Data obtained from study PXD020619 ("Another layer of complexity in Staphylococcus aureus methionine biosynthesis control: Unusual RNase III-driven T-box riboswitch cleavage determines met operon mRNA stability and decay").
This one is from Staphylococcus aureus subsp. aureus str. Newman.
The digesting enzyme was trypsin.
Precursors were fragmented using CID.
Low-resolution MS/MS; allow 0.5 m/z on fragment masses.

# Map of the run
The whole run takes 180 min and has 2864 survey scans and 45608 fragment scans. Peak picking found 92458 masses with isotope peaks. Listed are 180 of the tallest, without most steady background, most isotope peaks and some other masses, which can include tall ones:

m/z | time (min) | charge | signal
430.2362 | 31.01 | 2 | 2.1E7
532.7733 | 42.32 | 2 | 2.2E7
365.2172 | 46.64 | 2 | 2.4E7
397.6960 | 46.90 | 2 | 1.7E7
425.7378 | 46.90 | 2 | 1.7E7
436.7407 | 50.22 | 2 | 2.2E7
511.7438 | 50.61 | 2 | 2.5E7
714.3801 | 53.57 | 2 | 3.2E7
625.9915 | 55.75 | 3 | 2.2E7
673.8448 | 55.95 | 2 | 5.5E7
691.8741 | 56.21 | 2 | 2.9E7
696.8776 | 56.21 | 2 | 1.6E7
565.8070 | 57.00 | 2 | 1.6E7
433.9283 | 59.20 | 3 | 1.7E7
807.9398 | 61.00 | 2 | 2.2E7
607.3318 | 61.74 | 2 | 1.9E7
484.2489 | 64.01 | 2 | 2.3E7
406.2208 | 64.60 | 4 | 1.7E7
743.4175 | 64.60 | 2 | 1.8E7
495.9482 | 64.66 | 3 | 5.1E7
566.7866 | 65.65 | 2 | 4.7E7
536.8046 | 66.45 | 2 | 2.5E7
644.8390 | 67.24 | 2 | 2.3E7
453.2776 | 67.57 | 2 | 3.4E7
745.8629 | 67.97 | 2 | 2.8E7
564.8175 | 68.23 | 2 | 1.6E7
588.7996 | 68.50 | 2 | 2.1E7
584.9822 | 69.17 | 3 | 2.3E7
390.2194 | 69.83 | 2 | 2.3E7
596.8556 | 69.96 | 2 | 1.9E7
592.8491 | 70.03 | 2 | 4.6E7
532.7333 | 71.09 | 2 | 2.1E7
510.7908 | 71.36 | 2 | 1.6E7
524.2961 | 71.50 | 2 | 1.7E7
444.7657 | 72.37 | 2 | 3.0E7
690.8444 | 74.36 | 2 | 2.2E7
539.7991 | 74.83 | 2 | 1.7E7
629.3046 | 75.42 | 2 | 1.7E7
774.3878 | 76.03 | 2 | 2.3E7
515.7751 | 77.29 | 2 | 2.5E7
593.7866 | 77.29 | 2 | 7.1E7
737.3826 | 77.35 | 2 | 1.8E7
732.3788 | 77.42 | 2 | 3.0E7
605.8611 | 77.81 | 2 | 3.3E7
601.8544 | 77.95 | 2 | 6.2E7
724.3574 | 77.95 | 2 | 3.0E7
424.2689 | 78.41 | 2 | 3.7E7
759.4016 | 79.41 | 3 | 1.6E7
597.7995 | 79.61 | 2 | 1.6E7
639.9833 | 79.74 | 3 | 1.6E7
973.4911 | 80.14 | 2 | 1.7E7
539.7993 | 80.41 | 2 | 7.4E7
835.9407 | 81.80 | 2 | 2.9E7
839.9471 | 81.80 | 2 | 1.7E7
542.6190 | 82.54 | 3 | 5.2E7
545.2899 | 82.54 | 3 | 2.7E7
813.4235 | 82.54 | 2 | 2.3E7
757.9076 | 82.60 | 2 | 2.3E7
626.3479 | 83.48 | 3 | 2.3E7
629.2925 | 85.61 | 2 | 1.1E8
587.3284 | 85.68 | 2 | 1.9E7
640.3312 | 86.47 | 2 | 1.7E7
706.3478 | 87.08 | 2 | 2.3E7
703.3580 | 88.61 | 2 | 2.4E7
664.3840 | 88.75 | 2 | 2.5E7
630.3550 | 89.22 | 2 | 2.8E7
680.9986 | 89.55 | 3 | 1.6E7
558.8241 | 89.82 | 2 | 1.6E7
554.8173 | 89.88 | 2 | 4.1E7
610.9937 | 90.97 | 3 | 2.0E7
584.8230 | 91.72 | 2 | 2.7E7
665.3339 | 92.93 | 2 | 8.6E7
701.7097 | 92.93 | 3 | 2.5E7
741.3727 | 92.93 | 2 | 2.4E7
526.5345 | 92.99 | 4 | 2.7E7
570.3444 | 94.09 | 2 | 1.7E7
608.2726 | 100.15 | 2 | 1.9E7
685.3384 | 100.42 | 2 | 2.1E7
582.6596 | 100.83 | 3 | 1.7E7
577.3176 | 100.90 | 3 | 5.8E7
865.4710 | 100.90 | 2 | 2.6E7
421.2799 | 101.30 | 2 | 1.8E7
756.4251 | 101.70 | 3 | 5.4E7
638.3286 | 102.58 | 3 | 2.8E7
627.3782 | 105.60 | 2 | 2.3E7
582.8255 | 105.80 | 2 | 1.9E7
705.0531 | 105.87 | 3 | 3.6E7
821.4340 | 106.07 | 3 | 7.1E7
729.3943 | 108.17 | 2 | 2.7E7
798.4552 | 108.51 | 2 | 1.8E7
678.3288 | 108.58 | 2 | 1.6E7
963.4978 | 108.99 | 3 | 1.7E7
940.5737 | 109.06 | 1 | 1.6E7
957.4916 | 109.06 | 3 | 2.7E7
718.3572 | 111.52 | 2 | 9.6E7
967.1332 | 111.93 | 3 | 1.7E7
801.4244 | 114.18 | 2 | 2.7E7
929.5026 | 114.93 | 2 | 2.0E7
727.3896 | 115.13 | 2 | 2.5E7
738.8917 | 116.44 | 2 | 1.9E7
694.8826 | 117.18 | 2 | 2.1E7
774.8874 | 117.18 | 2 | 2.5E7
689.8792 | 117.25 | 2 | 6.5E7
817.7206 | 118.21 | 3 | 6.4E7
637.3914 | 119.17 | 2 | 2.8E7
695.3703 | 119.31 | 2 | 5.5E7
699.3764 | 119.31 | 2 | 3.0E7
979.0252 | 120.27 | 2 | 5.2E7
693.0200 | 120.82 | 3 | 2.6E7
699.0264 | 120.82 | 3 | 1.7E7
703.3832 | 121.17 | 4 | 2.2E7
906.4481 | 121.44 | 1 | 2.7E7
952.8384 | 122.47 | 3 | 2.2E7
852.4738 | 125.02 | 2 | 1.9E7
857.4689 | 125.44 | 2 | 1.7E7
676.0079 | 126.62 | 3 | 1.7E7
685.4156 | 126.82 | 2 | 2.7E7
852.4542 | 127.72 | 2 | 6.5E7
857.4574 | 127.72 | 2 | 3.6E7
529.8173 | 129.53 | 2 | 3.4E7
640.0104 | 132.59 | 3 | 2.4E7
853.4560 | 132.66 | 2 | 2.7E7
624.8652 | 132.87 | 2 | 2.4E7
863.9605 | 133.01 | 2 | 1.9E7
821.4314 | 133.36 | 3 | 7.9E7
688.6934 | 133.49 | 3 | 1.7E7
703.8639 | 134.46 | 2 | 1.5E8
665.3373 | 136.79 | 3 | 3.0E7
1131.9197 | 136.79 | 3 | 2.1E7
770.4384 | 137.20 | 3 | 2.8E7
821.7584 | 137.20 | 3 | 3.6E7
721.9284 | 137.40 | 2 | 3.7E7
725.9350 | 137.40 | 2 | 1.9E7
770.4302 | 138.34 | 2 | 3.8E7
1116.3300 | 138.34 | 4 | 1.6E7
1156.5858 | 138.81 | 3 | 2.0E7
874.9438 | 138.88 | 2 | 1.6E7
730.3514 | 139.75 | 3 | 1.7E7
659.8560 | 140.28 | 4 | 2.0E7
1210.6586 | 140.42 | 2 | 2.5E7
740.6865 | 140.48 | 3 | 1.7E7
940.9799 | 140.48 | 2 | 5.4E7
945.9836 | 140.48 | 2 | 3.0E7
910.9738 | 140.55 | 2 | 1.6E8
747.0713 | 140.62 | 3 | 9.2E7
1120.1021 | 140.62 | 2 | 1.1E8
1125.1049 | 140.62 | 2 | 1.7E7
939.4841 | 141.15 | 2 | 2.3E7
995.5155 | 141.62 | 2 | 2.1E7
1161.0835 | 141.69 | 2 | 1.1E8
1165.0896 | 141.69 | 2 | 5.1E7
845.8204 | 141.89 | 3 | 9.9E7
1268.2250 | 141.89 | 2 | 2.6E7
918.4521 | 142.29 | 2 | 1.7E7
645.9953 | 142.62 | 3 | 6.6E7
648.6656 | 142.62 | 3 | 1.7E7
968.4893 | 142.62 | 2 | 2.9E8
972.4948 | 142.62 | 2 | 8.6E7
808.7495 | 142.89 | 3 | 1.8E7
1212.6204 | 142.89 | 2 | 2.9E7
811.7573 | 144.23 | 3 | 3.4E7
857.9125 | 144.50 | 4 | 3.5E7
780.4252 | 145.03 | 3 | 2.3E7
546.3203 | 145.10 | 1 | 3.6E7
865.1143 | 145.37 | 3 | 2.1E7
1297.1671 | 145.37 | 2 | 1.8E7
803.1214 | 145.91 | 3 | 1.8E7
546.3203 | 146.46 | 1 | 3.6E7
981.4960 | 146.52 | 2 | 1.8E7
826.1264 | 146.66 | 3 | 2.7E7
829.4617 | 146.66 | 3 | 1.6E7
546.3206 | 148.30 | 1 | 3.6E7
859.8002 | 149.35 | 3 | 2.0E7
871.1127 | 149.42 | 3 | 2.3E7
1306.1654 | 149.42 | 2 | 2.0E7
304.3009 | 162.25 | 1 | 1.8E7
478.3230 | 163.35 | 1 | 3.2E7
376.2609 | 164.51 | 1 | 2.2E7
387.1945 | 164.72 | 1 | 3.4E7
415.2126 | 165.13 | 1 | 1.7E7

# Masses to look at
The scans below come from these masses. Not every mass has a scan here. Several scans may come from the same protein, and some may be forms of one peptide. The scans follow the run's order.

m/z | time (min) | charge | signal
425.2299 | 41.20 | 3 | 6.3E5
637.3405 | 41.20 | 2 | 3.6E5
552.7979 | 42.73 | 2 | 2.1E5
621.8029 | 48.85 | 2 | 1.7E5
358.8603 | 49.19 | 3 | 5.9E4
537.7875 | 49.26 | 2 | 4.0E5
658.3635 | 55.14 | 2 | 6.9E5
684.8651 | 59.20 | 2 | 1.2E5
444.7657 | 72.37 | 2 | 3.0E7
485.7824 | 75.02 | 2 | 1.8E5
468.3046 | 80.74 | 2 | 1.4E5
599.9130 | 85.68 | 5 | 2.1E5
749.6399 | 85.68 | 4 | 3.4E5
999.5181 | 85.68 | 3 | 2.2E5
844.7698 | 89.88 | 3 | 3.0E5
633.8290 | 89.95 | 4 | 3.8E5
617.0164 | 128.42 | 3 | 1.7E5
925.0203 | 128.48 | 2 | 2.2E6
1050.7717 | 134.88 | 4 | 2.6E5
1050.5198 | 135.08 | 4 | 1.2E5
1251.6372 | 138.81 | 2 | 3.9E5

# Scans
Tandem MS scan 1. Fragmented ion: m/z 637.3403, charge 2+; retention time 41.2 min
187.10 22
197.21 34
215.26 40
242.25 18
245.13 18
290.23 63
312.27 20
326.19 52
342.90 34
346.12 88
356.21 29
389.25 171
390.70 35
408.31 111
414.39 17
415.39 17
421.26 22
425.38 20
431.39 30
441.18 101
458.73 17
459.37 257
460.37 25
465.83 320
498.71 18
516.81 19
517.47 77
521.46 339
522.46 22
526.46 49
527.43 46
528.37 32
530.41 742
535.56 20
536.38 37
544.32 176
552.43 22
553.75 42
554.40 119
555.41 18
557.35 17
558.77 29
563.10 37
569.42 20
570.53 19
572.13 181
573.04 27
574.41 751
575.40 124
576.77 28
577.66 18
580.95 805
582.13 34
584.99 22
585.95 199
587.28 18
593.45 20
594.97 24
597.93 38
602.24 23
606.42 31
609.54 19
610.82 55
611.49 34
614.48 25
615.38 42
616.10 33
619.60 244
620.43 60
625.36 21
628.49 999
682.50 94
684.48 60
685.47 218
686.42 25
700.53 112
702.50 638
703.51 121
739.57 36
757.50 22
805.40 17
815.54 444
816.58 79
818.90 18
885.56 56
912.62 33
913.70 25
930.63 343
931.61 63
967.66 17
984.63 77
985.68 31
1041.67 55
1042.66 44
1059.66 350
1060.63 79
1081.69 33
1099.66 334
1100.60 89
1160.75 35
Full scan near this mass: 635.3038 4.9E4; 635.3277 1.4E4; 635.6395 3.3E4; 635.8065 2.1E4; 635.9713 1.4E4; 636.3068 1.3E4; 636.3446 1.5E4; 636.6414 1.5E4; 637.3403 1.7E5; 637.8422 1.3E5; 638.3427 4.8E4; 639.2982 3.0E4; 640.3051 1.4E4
Labelled peaks: 290.23 y2 +DR, 389.25 y3 +V, 517.47 y4 +K, 574.41 y5 +G, 702.50 y6 +Q, 815.54 y7 +I, 408.31 y7++, 930.63 y8 +D, 465.83 y8++, 1059.66 y9 +E, 530.41 y9++, 1160.75 y10 +T, 580.95 y10++, 215.26 b2 +LT, 459.37 b4 +ED, 700.53 b6 +IQ, 757.50 b7 +G, 885.56 b8 +K, 984.63 b9 +V, 1099.66 b10 +D, 684.48 y6-H2O, 685.47 y6-NH3, 912.62 y8-H2O, 1041.67 y9-H2O, 572.13 y10-H2O++, 197.21 b2-H2O, 326.19 b3-H2O, 441.18 b4-H2O, 554.40 b5-H2O, 682.50 b6-H2O, 1081.69 b10-H2O, 431.39 a4, 544.32 a5, 628.49 precursor-H2O++, 460.37 b4 isotope, 555.41 b5-H2O isotope, 575.40 y5 isotope, 686.42 y6-NH3 isotope, 703.51 y6 isotope, 816.58 y7 isotope, 931.61 y8 isotope, 985.68 b9 isotope, 1060.63 y9 isotope, 1100.60 b10 isotope
Proposed peptides:
  LTEDIQGKVDR [99%]
From: UPF0478 protein SAV1739 (SAV1739, Q99TC5)

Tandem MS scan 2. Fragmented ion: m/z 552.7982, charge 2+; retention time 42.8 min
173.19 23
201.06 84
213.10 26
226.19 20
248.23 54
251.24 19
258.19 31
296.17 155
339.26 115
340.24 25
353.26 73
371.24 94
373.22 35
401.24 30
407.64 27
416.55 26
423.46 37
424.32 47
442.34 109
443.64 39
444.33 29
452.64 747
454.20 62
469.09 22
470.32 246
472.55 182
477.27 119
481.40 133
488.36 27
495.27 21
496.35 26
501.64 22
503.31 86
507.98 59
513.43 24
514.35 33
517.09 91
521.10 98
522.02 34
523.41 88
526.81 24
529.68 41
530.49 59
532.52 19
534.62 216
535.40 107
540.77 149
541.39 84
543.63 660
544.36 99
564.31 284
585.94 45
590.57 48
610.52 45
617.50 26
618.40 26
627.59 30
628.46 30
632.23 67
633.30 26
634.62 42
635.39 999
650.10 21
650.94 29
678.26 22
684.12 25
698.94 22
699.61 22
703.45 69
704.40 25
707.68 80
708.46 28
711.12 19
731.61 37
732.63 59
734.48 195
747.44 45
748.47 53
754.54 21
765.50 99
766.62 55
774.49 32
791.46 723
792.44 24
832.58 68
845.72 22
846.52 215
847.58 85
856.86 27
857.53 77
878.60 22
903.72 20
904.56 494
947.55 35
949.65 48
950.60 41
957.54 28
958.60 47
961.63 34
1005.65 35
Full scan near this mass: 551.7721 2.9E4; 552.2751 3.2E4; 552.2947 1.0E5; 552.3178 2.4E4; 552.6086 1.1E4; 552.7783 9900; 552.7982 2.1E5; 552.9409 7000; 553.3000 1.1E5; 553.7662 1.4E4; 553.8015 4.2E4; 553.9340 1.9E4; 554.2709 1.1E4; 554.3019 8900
Labelled peaks: 248.23 y2 +TK, 477.27 y4 +ND, 564.31 y5 +S, 635.39 y6 +A, 734.48 y7 +V, 791.46 y8 +G, 904.56 y9 +I, 452.64 y9++, 1005.65 y10 +T, 503.31 y10++, 201.06 b2 +VT, 371.24 b4 +IG, 470.32 b5 +V, 541.39 b6 +A, 628.46 b7 +S, 857.53 b9 +ND, 958.60 b10 +T, 296.17 b3-H2O, 353.26 b4-H2O, 523.41 b6-H2O, 173.19 a2, 442.34 a5, 543.63 precursor-H2O++, 792.44 y8 isotope
Proposed peptides:
  VTIGVASNDTK [99%]
From: Lipoprotein (NWMN_0428, A0A0H3K722)

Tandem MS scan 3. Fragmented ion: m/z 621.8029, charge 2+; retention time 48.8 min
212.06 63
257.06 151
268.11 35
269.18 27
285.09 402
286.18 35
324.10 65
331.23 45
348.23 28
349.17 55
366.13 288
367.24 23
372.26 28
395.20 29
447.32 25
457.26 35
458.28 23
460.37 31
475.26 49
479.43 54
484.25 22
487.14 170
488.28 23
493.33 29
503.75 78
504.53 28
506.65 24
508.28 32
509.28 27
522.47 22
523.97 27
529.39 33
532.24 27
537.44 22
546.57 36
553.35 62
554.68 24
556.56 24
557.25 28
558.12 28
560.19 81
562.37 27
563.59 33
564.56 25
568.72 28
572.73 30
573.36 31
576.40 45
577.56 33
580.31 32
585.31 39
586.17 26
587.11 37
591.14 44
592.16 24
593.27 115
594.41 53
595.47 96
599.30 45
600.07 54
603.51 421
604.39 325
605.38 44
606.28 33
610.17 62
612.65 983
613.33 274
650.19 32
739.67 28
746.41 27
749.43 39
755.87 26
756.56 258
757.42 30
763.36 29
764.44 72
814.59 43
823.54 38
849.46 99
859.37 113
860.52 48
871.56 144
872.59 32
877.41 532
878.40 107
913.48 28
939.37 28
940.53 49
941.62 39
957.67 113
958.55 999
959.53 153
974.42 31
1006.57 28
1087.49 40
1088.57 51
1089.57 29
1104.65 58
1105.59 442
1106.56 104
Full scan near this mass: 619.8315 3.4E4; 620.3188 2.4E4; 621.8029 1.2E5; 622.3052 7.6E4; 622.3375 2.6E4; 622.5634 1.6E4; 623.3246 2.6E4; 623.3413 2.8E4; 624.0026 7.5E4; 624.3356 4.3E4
Labelled peaks: 366.13 y3 +PNK(+8.01), 479.43 y4 +L, 593.27 y5 +N, 756.56 y6 +Y, 871.56 y7 +D, 958.55 y8 +S, 1105.59 y9 +F, 285.09 b2 +HF, 372.26 b3 +S, 487.14 b4 +D, 650.19 b5 +Y, 764.44 b6 +N, 877.41 b7 +L, 974.42 b8 +P, 576.40 y5-NH3, 940.53 y8-H2O, 746.41 b6-H2O, 859.37 b7-H2O, 257.06 a2, 849.46 a7, 612.65 precursor-H2O++, 367.24 y3 isotope, 488.28 b4 isotope, 594.41 y5 isotope, 757.42 y6 isotope, 872.59 y7 isotope, 878.40 b7 isotope, 959.53 y8 isotope, 1106.56 y9 isotope
Proposed peptides:
  HFSDYNLPNK(+8.01) [99%]
From: Lipoprotein (NWMN_0428, A0A0H3K722)

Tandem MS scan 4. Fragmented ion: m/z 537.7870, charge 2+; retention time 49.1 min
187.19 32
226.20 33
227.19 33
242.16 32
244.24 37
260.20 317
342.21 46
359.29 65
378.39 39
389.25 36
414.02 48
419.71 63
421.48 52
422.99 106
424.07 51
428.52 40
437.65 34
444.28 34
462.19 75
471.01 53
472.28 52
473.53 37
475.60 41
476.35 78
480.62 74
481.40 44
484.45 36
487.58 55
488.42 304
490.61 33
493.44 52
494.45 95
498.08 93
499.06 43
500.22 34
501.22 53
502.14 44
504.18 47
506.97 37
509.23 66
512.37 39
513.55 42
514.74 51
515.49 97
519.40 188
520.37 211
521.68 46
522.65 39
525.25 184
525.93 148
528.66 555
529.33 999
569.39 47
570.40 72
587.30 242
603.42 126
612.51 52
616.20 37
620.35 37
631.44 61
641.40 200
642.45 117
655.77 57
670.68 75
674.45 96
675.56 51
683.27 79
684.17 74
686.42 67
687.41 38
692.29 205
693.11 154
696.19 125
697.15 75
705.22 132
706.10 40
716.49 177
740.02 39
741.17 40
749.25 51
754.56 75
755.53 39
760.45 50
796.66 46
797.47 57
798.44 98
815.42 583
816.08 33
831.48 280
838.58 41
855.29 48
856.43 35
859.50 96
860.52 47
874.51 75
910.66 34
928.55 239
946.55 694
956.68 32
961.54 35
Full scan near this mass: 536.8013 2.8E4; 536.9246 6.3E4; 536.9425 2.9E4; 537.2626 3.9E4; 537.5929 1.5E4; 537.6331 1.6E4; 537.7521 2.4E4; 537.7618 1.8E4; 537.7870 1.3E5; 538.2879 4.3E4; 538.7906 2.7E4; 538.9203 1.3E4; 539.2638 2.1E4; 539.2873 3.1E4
Labelled peaks: 260.20 y2 +IK, 389.25 y3 +E, 488.42 y4 +V, 603.42 y5 +D, 716.49 y6 +I, 831.48 y7 +D, 946.55 y8 +D, 244.24 b2 +KD, 359.29 b3 +D, 472.28 b4 +I, 587.30 b5 +D, 686.42 b6 +V, 815.42 b7 +E, 928.55 b8 +I, 226.20 b2-H2O, 227.19 b2-NH3, 342.21 b3-NH3, 569.39 b5-H2O, 570.40 b5-NH3, 797.47 b7-H2O, 798.44 b7-NH3, 528.66 precursor-H2O++, 687.41 b6 isotope
Proposed peptides:
  KDDIDVEIK [99%]
From: Lipoprotein (NWMN_0428, A0A0H3K722)

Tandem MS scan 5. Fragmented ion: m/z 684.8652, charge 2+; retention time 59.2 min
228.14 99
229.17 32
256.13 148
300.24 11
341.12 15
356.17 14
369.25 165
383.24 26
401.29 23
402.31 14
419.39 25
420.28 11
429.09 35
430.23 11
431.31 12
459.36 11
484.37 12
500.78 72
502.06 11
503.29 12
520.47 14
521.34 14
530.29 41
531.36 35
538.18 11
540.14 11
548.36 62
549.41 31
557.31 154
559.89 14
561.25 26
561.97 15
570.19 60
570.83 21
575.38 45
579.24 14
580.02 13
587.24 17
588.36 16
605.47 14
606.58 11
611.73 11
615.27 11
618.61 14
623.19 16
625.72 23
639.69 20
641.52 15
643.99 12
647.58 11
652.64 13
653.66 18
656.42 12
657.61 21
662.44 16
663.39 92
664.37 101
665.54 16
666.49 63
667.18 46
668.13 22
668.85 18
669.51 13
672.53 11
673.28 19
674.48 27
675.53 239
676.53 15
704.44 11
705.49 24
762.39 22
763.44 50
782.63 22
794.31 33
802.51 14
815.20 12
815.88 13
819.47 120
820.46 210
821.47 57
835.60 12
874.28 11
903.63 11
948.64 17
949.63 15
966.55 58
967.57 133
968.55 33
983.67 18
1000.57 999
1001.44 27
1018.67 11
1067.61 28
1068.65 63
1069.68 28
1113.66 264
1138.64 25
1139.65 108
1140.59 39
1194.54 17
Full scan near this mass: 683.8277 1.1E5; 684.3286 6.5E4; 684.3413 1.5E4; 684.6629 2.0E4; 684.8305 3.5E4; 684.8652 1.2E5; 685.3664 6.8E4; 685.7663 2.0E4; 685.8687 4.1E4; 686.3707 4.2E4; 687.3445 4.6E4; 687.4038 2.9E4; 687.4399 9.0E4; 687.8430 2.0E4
Labelled peaks: 575.38 y5, 674.48 y6 +V, 1000.57 y9 +PND, 500.78 y9++, 1113.66 y10 +I, 256.13 b2 +(+57.02)-VV, 369.25 b3 +I, 967.57 a9, 228.14 y2-H2O or a2, 557.31 y5-H2O or y10++, 1001.44 y9 isotope
Proposed peptides:
  (+57.02)-VVIPNDVSNQAR [85%]
From: Lipoprotein (NWMN_0428, A0A0H3K722)

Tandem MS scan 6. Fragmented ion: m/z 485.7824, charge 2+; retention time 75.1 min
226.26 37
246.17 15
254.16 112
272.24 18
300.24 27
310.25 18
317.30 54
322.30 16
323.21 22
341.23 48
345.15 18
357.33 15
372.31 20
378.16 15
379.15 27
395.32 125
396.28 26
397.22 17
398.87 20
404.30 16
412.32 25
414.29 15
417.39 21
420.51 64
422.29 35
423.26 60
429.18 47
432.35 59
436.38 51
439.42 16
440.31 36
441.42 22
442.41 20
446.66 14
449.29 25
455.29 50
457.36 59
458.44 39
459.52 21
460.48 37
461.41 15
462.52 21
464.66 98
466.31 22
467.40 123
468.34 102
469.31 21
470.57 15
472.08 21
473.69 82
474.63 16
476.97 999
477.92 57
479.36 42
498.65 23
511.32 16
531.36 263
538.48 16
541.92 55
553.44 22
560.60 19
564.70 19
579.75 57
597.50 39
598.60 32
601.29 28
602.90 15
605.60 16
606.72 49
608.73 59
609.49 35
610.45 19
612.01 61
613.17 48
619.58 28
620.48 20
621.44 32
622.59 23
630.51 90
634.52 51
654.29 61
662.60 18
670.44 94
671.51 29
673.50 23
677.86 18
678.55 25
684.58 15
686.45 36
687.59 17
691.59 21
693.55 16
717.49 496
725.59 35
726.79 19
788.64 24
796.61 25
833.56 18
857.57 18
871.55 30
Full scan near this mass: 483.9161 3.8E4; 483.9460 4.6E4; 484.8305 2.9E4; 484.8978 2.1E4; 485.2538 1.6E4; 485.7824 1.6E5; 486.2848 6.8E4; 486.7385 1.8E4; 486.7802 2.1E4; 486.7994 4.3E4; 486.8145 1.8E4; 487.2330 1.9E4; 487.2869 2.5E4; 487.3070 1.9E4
Labelled peaks: none
Proposed peptides: not identified

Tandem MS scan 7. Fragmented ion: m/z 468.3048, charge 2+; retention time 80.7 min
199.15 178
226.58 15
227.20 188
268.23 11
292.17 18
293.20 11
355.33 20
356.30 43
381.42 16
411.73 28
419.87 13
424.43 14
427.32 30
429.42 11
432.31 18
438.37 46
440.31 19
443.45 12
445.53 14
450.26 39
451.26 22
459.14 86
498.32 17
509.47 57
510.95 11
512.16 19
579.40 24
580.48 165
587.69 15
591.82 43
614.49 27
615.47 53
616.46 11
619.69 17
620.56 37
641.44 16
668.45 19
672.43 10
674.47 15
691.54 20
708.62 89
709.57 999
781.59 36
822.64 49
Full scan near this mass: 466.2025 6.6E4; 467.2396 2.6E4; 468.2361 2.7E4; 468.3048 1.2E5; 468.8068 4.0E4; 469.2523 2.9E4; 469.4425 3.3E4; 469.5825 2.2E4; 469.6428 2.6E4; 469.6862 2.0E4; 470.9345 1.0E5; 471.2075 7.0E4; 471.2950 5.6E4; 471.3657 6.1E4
Labelled peaks: 438.37 y4, 509.47 y5 +A, 580.48 y6 +A, 709.57 y7 +E, 822.64 y8 +L, 227.20 b2 +LL, 356.30 b3 +E, 427.32 b4 +A, 781.59 b8, 691.54 y7-H2O, 199.15 a2, 459.14 precursor-H2O++
Proposed peptides:
  LLEAAGLIK(+8.01) [99%]
From: Lipoprotein (NWMN_0428, A0A0H3K722)

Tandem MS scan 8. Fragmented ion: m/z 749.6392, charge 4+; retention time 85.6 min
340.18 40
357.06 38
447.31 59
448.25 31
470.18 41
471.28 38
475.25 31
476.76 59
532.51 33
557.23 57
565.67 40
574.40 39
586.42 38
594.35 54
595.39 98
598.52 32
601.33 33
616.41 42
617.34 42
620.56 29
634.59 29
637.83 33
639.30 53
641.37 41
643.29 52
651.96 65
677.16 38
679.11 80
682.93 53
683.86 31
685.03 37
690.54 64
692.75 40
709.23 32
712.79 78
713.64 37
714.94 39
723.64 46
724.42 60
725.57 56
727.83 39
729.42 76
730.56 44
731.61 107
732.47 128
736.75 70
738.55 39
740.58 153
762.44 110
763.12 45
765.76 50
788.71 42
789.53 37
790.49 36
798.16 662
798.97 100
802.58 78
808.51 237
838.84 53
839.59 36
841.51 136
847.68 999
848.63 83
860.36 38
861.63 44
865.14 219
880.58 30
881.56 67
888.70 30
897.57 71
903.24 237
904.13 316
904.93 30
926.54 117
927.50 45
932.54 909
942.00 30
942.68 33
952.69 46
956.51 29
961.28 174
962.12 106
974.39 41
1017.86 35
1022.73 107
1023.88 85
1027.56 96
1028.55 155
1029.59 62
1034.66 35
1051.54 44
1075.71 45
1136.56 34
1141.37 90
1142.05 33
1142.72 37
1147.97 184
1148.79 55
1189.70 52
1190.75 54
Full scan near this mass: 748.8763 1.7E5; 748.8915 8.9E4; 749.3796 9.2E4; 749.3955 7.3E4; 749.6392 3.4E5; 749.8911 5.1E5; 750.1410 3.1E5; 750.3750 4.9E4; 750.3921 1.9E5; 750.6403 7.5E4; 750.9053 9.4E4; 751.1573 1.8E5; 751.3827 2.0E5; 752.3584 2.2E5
Labelled peaks: 724.42 y6, 762.44 y13++, 798.16 y14++ +A, 847.68 y15++ +V, 904.13 y16++ +I, 961.28 y17++ +N, 1147.97 y20++ +PYI, 808.51 y21+++ +K, 841.51 y22+++ +V, 865.14 y23+++ +A, 932.54 y25+++ +SD, 475.25 b5, 574.40 b6 +V, 1189.70 b11, 595.39 b11++, 1022.73 b19++
Proposed peptides:
  SNSDAVKPYINIVAVNDKDLDNKTYAK [99%]
From: Lipoprotein (NWMN_0428, A0A0H3K722)

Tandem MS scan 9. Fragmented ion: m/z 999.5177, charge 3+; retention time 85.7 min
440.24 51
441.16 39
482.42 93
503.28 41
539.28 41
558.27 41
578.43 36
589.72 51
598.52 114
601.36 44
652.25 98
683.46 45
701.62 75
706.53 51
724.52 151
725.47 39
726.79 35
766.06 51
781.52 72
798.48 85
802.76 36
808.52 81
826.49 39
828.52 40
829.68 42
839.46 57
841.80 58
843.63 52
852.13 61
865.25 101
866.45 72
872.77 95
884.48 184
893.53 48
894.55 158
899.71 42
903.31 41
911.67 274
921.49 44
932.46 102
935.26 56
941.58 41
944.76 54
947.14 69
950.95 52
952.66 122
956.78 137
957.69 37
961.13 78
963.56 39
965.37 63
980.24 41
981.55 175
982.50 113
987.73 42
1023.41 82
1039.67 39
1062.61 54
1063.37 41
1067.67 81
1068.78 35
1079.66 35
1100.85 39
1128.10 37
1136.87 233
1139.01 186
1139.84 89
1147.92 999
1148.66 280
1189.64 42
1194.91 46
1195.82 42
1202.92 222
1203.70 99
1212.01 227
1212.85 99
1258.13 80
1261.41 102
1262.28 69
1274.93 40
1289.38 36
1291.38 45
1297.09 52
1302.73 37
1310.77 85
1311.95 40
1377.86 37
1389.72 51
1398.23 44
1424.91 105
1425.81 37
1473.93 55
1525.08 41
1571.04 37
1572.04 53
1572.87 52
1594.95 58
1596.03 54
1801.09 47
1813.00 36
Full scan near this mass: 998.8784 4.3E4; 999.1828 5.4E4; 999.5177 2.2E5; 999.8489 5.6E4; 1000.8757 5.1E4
Labelled peaks: 482.42 y4, 724.52 y6 +NK, 952.66 y8 +LD, 1067.67 y9 +D, 598.52 y10++ +K, 1310.77 y11 +D, 1424.91 y12 +N, 1594.95 y14 +AV, 961.13 y17++ +NIV, 1147.92 y20++ +PYI, 1212.01 y21++ +K, 808.52 y21+++, 1261.41 y22++ +V, 865.25 y23+++ +A, 932.46 y25+++ +SD, 963.56 b9, 1473.93 b14, 1023.41 b19++, 1079.66 b20++ +L, 1258.13 b23++ +DNK, 706.53 y6-H2O, 1139.01 y20-H2O++, 1202.92 y21-H2O++, 956.78 b18-H2O++, 725.47 y6 isotope, 1068.78 y9 isotope, 1311.95 y11 isotope, 1596.03 y14 isotope
Proposed peptides:
  SDSDAVKPYINIVAVNDKDLDNKTYAK [85%]
  SNSDAVKPYINIVAVNDKDLDNKTYAK isolated at M+1 [5%]
From: Lipoprotein (NWMN_0428, A0A0H3K722) (or a close relative)

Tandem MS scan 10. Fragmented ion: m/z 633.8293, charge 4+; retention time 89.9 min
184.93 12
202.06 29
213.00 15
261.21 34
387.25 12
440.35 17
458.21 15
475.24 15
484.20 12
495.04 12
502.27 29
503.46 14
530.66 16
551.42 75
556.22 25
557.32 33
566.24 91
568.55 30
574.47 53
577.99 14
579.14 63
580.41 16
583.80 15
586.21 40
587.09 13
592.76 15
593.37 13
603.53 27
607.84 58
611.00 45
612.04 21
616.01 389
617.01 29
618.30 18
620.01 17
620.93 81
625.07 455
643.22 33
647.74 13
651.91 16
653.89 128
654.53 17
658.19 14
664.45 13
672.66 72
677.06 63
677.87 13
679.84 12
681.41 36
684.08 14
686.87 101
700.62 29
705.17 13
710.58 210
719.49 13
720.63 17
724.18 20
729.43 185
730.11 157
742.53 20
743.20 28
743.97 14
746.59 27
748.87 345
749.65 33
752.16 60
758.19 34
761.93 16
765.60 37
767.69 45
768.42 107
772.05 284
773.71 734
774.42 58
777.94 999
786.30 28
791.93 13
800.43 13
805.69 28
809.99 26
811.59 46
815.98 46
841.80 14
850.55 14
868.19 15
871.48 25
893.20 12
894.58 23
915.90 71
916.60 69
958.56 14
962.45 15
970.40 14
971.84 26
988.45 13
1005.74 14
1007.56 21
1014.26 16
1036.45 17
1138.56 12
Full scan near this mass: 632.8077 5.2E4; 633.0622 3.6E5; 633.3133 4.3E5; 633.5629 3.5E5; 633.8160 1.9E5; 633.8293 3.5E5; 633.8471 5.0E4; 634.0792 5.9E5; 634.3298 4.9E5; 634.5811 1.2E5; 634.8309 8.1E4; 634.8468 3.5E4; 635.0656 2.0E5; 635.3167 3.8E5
Relative to scan 8, this peptide measures about 463.24 Da lighter. Moved by the same mass, divided by the ion's charge: scan 8's y14++ to 566.24 (y10++ here), y15++ to 616.01 (y11++ here), y17++ to 729.43 (y13++ here), y20++ to 915.90 (y16++ here), y21+++ to 653.89 (y17+++ here).
Labelled peaks: 566.24 y10++, 616.01 y11++ +V, 729.43 y13++ +NI, 915.90 y16++ +PYI, 653.89 y17+++ +K, 686.87 y18+++ +V, 710.58 y19+++ +A, 748.87 y20+++ +D, 202.06 b2 +SN, 556.22 b6-H2O
Proposed peptides:
  SNSDAVKPYINIVAVNDKDLDNK [99%]
From: Lipoprotein (NWMN_0428, A0A0H3K722)

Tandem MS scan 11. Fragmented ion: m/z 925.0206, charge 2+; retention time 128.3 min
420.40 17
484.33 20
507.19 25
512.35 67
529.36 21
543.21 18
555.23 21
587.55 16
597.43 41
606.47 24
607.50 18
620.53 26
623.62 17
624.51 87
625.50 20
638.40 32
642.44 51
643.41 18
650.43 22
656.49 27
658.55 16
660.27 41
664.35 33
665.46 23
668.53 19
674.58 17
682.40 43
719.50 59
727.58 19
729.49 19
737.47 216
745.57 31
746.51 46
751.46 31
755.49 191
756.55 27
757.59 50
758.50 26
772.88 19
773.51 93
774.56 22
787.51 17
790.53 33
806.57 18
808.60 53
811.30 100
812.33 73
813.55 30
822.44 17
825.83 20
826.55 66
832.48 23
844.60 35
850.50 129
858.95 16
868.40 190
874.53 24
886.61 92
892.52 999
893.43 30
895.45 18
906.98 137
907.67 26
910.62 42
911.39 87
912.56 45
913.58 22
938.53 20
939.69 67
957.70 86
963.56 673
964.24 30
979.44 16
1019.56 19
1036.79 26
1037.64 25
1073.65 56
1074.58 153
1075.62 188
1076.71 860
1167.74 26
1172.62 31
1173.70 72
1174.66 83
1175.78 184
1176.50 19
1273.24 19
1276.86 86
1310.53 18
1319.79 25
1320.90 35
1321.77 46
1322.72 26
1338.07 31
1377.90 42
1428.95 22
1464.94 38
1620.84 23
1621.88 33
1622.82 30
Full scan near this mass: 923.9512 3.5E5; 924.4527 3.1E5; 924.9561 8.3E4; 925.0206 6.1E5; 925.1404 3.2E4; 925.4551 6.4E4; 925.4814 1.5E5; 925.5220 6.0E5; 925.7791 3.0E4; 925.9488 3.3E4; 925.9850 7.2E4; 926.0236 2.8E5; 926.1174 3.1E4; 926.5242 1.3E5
Labelled peaks: 512.35 y4, 682.40 y6 +GI, 892.52 y8 +PL, 963.56 y9 +A, 1076.71 y10 +L, 1175.78 y11 +V, 1276.86 y12 +T, 1377.90 y13 +T, 1464.94 y14 +S, 868.40 y17++ +SAL, 773.51 b8, 886.61 b9 +L, 957.70 b10 +A, 1167.74 b12 +PL, 664.35 y6-H2O, 874.53 y8-H2O, 656.49 b7-H2O, 755.49 b8-H2O, 939.69 b10-H2O, 1036.79 b11-H2O, 745.57 a8, 774.56 b8 isotope, 893.43 y8 isotope
Proposed peptides:
  ISALSTTVLAPLGIYSDK [99%]
From: Lipoprotein (NWMN_0428, A0A0H3K722)

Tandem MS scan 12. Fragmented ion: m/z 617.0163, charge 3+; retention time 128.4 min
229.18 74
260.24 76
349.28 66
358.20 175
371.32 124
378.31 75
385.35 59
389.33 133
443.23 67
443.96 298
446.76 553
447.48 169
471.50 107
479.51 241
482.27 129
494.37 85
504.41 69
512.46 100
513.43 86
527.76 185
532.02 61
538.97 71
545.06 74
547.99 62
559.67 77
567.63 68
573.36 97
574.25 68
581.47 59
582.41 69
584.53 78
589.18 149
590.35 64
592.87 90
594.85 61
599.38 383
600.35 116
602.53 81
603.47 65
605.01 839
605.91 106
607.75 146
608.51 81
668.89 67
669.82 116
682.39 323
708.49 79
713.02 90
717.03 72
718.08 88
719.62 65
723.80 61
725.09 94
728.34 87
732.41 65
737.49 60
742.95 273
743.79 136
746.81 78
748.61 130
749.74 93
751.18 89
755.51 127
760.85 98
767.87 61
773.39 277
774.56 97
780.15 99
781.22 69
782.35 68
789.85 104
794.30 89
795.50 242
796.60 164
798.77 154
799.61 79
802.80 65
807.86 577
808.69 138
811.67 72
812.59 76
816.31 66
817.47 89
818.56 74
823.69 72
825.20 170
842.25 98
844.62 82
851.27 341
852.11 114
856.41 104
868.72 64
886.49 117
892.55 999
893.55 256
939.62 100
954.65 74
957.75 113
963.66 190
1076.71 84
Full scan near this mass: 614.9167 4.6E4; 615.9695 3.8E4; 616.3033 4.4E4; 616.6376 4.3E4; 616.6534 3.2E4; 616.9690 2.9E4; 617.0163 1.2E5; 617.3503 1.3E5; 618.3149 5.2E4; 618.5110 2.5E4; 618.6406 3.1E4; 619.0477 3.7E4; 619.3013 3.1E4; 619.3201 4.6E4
Same neutral mass as scan 11, in a different charge state and at about the same time. The peaks in common include that scan's b9, y6, y8, y9 and y10.
Labelled peaks: 349.28 y3 +SDK, 682.39 y6 +GIY, 795.50 y7 +L, 892.55 y8 +P, 446.76 y8++, 963.66 y9 +A, 482.27 y9++, 1076.71 y10 +L, 538.97 y10++, 789.85 y15++, 825.20 y16++ +A, 385.35 b4, 573.36 b6 +ST, 886.49 b9 +TVL, 443.96 b9++, 479.51 b10++ +A, 584.53 b12++ +PL, 751.18 b15++ +GIY, 755.51 b8-H2O, 939.62 b10-H2O, 893.55 y8 isotope
Proposed peptides:
  ISALSTTVLAPLGIYSDK [99%]
From: Lipoprotein (NWMN_0428, A0A0H3K722)

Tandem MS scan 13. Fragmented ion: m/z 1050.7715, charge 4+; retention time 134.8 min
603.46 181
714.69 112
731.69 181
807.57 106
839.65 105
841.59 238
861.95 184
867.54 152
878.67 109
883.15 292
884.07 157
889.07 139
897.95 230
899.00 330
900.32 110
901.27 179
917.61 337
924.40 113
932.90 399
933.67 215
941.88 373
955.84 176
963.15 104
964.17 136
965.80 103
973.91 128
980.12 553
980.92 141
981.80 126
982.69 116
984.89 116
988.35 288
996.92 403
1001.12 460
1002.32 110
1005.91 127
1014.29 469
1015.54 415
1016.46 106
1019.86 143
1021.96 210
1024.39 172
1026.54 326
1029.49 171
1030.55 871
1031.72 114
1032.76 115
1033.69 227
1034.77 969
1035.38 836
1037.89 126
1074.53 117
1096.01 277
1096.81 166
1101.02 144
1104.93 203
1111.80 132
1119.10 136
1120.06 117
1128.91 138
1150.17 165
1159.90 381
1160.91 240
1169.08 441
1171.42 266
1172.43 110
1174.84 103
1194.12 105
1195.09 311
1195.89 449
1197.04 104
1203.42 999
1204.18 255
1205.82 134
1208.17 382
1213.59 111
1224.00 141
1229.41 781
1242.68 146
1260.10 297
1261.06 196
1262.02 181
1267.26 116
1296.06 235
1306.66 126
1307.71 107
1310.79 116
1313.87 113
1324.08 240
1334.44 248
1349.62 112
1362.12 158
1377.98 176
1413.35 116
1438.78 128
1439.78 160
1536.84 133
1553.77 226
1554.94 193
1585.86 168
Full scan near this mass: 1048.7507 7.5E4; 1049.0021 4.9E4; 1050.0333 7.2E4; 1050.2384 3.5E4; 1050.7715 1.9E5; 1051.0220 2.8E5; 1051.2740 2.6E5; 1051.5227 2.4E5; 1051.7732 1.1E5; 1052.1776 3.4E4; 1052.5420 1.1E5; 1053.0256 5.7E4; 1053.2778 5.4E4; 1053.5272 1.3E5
Labelled peaks: 603.46 y4, 731.69 y5 +K, 917.61 y7 +AD, 1030.55 y8 +I, 1306.66 y10 +M(+15.99)E, 1377.98 y11 +A, 1203.42 y20++, 1260.10 y21++ +I, 1324.08 y22++ +K, 1229.41 y31+++, 867.54 b8, 1438.78 b13, 1553.77 b14 +D, 1005.91 b18++, 1104.93 b20++ +VV, 1169.08 b21++ +Q, 1014.29 b27+++, 1536.84 b14-NH3, 841.59 b15++ or b22+++, 941.88 b17++ or b25+++, 1159.90 y19++ or y9, 1031.72 y8 isotope, 1307.71 y10 isotope, 1554.94 b14 isotope
Proposed peptides:
  VTNSITHNISQNEDKISQVVQWSNVAM(+15.99)EIADKWQNR isolated at M+1 [40%]
  VTNSITHNISQNEDKISQVVQWSN(+0.98)VAM(+15.99)EIADKWQNR [20%]
  VTNSITHNISQNEDKISQVVQ(+0.98)WSNVAM(+15.99)EIADKWQNR [15%]
  VTNSITHNISQNEDKISQ(+0.98)VVQWSNVAM(+15.99)EIADKWQNR [5%]
From: UPF0478 protein SAV1739 (SAV1739, Q99TC5)

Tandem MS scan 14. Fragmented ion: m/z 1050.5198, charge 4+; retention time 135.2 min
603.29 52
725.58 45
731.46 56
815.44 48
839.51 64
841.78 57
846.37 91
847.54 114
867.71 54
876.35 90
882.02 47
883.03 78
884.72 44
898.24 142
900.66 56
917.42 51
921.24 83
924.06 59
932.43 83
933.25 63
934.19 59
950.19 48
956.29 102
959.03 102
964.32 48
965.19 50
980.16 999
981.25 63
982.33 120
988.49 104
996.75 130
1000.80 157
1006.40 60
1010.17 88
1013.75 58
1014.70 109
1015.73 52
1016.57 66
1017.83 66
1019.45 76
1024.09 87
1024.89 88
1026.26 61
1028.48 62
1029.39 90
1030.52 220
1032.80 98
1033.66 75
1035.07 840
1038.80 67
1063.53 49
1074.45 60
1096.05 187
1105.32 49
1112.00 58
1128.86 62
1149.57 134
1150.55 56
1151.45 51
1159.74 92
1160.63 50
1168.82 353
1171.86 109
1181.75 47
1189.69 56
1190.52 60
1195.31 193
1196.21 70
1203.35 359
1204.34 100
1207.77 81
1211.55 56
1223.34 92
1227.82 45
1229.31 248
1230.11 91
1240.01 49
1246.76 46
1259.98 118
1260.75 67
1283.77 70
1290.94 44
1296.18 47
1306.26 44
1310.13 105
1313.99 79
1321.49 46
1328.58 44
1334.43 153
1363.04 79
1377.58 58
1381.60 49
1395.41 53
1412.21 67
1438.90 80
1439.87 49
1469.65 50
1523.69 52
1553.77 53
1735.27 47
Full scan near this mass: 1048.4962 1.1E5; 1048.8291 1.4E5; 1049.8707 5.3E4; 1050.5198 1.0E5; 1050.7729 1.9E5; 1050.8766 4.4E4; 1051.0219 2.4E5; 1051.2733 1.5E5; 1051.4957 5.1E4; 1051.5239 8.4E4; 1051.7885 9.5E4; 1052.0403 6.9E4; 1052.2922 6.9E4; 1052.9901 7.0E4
Labelled peaks: 603.29 y4, 846.37 y6 +DK, 917.42 y7 +A, 1030.52 y8 +I, 1377.58 y11 +AM(+15.99)E, 1203.35 y20++, 1259.98 y21++ +I, 921.24 y23+++ +DK, 1149.57 y29+++, 980.16 b9, 1553.77 b14, 898.24 b16++ +KI, 1168.82 b21++, 932.43 y15++ or b17-H2O++, 1159.74 y19++ or b21-H2O++, 1195.31 b11 or y30+++, 981.25 b9 isotope
Proposed peptides:
  VTNSITHNISQNEDKISQVVQWSNVAM(+15.99)EIADKWQNR [98%]
From: UPF0478 protein SAV1739 (SAV1739, Q99TC5)

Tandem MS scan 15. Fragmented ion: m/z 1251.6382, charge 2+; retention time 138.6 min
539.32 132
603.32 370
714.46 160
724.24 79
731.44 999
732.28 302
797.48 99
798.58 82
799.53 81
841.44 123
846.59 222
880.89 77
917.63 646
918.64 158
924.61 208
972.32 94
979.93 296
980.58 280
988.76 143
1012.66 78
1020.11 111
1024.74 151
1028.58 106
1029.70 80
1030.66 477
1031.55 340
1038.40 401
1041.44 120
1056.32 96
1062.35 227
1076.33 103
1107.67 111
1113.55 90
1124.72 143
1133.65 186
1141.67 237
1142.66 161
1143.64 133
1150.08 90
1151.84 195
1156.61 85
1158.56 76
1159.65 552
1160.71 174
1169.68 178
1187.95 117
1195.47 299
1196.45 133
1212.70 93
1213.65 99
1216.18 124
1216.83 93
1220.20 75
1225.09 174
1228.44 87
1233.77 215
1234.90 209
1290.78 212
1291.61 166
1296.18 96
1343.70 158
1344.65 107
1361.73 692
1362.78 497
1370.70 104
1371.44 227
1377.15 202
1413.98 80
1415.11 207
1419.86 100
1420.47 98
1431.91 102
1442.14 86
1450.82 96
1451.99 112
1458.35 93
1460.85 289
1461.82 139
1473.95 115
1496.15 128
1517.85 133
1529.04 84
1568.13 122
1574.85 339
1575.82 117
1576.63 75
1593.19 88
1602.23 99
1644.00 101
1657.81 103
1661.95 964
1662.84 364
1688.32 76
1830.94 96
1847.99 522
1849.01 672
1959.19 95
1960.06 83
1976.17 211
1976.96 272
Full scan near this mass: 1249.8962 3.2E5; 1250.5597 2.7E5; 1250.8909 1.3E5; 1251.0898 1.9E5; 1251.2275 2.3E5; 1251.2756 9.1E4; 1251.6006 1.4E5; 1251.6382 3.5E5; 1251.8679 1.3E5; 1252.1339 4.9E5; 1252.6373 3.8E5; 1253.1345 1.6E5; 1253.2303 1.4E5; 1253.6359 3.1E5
Relative to scan 14, the neutral mass is about 1696.79 Da lighter. Recurring here: that scan's y4, y6, y7 and y8.
Labelled peaks: 603.32 y4, 731.44 y5 +K, 846.59 y6 +D, 917.63 y7 +A, 1030.66 y8 +I, 1159.65 y9 +E, 1290.78 y10 +M, 1361.73 y11 +A, 1460.85 y12 +V, 1574.85 y13 +N, 1661.95 y14 +S, 1847.99 y15 +W, 924.61 y15++, 1976.17 y16 +Q, 988.76 y16++, 1038.40 y17++ +V, 1151.84 y19++ +QV, 841.44 b7, 1141.67 b10 +SNV, 1212.70 b11 +A, 714.46 y5-NH3, 1012.66 y8-H2O, 1830.94 y15-NH3, 1124.72 b10-NH3, 1343.70 b12 or y11-H2O, 732.28 y5 isotope, 918.64 y7 isotope, 1031.55 y8 isotope, 1160.71 y9 isotope, 1291.61 y10 isotope, 1362.78 y11 isotope, 1461.82 y12 isotope, 1575.82 y13 isotope, 1662.84 y14 isotope, 1849.01 y15 isotope
Proposed peptides:
  ISQVVQWSNVAMEIADKWQNR [99%]
From: UPF0478 protein SAV1739 (SAV1739, Q99TC5)

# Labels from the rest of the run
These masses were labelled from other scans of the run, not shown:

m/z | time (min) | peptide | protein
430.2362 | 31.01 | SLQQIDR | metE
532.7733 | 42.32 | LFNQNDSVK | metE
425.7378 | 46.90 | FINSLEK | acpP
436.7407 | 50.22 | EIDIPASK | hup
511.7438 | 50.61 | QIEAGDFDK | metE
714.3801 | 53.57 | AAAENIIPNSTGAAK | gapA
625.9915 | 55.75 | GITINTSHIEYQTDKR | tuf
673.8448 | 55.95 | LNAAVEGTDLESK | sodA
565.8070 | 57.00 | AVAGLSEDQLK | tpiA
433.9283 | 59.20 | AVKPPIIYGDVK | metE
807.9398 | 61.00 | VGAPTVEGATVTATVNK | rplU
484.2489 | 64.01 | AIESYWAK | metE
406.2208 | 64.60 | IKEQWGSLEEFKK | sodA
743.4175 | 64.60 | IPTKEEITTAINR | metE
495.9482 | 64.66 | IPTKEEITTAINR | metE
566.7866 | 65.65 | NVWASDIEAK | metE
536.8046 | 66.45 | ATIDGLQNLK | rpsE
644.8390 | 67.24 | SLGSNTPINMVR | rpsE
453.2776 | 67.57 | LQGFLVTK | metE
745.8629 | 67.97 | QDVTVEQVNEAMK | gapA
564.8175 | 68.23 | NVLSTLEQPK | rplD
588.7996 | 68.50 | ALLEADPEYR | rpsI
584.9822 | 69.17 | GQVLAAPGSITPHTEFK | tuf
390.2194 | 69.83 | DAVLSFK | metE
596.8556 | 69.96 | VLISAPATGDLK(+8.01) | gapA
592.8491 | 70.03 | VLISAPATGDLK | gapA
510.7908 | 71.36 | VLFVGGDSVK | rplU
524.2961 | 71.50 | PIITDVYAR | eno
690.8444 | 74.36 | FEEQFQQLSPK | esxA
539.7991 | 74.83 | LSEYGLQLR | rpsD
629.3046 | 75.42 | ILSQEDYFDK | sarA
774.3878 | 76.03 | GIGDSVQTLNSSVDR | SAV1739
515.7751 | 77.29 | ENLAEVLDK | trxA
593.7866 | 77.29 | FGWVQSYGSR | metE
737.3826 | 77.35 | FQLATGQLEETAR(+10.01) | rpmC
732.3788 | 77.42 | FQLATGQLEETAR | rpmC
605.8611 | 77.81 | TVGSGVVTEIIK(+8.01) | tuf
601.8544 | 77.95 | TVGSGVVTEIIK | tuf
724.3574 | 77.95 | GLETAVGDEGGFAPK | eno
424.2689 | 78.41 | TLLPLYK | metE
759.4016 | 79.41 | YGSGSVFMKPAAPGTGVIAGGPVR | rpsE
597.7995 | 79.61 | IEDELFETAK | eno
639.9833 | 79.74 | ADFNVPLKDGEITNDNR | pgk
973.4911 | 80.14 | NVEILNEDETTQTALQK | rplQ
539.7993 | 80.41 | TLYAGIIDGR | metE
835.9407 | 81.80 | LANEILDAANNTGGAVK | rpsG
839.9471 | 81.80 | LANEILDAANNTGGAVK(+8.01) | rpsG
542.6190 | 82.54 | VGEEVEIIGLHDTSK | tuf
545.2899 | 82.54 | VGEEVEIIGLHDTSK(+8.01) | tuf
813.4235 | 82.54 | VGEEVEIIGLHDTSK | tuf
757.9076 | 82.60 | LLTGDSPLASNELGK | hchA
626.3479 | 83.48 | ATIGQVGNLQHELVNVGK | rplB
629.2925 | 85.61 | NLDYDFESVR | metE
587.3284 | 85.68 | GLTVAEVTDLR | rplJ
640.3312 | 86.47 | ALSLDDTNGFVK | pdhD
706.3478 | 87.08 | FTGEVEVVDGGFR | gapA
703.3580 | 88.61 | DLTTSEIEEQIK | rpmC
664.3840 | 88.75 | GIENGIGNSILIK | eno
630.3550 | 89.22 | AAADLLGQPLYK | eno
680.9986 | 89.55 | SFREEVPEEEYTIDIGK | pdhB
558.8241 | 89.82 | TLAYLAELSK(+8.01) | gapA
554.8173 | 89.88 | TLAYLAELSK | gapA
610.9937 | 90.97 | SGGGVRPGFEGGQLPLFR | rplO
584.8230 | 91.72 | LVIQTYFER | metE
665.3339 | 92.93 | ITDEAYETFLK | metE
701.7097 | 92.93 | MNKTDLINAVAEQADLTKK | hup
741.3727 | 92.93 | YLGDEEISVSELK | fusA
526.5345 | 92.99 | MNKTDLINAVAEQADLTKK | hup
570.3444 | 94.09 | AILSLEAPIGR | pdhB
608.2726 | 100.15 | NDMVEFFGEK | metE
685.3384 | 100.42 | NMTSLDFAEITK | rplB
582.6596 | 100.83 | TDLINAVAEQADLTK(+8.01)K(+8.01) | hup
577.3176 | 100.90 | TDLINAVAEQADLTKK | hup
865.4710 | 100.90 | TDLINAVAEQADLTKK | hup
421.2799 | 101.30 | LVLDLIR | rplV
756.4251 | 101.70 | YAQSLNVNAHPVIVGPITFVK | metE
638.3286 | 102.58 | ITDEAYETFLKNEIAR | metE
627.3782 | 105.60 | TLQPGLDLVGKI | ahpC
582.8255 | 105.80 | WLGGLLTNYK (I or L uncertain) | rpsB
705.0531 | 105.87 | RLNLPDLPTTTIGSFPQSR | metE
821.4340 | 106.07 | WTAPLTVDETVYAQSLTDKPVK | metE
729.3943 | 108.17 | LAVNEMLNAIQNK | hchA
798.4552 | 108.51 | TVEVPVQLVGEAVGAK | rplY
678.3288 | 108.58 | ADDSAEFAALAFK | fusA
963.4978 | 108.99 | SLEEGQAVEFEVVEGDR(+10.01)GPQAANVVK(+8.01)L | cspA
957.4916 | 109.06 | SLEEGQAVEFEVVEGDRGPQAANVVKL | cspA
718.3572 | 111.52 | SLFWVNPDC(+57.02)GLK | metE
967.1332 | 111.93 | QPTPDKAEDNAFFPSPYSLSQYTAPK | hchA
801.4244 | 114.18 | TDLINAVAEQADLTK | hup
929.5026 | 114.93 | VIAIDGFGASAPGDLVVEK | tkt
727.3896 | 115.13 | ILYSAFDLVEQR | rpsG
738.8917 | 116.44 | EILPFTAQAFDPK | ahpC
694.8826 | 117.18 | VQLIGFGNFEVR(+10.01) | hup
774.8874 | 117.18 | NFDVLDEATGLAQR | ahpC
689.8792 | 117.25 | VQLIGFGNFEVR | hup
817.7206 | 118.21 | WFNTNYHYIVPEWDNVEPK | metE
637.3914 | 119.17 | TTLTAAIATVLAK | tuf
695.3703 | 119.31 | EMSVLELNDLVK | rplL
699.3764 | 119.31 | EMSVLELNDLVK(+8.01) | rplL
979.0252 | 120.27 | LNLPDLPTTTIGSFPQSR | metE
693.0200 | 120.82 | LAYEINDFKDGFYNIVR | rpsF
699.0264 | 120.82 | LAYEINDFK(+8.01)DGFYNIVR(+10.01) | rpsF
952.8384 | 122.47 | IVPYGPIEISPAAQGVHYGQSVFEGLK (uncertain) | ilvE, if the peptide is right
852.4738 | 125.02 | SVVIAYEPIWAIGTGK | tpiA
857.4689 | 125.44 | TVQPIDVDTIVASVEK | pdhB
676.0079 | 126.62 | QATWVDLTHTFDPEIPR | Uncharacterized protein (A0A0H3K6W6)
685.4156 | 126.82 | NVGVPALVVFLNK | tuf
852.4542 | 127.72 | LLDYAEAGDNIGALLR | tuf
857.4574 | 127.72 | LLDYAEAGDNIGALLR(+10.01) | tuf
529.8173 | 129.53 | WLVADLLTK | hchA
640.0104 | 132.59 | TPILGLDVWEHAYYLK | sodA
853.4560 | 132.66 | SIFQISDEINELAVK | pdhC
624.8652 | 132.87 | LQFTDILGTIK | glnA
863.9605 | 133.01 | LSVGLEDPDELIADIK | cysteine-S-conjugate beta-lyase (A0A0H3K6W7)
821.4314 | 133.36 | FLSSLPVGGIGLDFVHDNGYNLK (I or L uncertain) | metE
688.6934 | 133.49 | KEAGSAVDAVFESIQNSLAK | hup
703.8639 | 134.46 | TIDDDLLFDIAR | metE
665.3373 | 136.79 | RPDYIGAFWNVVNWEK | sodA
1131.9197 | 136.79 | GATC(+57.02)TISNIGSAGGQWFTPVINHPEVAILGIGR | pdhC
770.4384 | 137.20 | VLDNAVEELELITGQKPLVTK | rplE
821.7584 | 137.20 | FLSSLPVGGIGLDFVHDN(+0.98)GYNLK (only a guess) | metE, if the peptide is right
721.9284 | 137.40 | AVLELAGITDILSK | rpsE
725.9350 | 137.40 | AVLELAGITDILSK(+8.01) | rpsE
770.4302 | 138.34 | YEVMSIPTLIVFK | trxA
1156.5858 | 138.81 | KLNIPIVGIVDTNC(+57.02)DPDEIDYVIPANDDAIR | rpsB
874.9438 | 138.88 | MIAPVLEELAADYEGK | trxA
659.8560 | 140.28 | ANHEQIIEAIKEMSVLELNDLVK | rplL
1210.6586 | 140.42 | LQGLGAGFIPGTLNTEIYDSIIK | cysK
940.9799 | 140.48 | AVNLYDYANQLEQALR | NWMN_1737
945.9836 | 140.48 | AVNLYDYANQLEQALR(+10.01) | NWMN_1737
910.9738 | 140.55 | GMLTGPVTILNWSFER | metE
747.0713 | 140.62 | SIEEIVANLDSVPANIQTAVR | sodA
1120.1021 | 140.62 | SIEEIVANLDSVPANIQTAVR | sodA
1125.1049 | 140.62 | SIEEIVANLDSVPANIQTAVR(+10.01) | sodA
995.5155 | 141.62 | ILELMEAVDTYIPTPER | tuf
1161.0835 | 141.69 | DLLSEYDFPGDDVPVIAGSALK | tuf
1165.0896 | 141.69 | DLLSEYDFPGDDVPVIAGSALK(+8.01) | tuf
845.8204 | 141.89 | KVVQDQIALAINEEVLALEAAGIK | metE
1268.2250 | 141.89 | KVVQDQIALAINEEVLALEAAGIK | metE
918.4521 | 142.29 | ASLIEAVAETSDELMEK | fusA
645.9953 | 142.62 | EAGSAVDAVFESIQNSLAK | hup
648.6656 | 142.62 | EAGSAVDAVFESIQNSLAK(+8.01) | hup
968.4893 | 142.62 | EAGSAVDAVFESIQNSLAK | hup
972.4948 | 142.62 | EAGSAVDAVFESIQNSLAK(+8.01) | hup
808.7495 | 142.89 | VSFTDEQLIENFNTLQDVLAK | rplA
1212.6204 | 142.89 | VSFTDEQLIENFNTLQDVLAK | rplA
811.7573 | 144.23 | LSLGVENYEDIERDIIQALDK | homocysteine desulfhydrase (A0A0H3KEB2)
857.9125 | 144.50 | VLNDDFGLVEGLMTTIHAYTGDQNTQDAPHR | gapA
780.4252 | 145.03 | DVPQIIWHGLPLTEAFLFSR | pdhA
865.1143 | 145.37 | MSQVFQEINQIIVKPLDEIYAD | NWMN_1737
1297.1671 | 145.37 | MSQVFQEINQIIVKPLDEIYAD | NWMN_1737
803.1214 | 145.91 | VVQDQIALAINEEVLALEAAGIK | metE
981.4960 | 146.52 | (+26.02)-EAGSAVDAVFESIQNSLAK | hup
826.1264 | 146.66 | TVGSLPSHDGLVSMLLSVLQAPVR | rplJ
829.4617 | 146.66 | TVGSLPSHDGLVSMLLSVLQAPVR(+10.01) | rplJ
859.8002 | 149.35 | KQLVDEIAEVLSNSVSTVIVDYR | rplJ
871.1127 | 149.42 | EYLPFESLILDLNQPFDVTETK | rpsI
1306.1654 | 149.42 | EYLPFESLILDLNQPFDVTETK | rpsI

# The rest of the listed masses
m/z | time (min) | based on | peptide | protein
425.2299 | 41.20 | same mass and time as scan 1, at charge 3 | LTEDIQGKVDR | SAV1739
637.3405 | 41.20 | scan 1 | LTEDIQGKVDR | SAV1739
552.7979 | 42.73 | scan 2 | VTIGVASNDTK | Lipoprotein (A0A0H3K722)
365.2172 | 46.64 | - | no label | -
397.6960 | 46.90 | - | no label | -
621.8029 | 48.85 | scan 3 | HFSDYNLPNK(+8.01) | Lipoprotein (A0A0H3K722)
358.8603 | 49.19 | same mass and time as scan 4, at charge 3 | KDDIDVEIK | Lipoprotein (A0A0H3K722)
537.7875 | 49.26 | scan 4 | KDDIDVEIK | Lipoprotein (A0A0H3K722)
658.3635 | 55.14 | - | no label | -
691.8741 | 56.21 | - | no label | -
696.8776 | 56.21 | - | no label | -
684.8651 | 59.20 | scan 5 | (+57.02)-VVIPNDVSNQAR | Lipoprotein (A0A0H3K722)
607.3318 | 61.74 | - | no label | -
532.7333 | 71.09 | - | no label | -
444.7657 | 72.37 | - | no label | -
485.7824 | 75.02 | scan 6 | no label | -
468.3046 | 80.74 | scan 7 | LLEAAGLIK(+8.01) | Lipoprotein (A0A0H3K722)
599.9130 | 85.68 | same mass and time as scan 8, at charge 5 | SNSDAVKPYINIVAVNDKDLDNKTYAK | Lipoprotein (A0A0H3K722)
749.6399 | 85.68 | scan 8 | SNSDAVKPYINIVAVNDKDLDNKTYAK | Lipoprotein (A0A0H3K722)
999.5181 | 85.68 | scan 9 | SDSDAVKPYINIVAVNDKDLDNKTYAK | Lipoprotein (A0A0H3K722) (or a close relative)
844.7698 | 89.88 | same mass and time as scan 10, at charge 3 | SNSDAVKPYINIVAVNDKDLDNK | Lipoprotein (A0A0H3K722)
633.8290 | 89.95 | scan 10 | SNSDAVKPYINIVAVNDKDLDNK | Lipoprotein (A0A0H3K722)
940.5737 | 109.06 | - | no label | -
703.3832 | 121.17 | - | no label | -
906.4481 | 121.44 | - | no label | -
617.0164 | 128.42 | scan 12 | ISALSTTVLAPLGIYSDK | Lipoprotein (A0A0H3K722)
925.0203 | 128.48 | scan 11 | ISALSTTVLAPLGIYSDK | Lipoprotein (A0A0H3K722)
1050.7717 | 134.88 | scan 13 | VTNSITHNISQNEDKISQVVQWSNVAM(+15.99)EIADKWQNR isolated at M+1 (modification uncertain) | SAV1739
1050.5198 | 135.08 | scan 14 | VTNSITHNISQNEDKISQVVQWSNVAM(+15.99)EIADKWQNR | SAV1739
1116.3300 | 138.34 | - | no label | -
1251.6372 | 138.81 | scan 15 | ISQVVQWSNVAMEIADKWQNR | SAV1739
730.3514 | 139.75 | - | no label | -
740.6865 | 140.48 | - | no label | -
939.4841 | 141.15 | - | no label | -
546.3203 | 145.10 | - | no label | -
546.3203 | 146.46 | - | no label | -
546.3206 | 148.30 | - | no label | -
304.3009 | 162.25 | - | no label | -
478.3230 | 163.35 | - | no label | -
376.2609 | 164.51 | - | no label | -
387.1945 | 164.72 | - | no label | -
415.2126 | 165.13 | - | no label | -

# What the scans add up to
- Scans 1, 13, 14 and 15: 3 peptides of UPF0478 protein SAV1739 (SAV1739, Q99TC5). These scans cover residues 65-75 and 100-135 of its 163 residues.
- Scans 2, 3, 4, 5, 7, 8, 9, 10, 11 and 12: 9 peptides of Lipoprotein (NWMN_0428, A0A0H3K722). These scans cover residues 26-36, 47-65, 95-112, 125-136, 140-148 and 213-239 of its 280 residues. 1 of the peptides could also come from a close relative.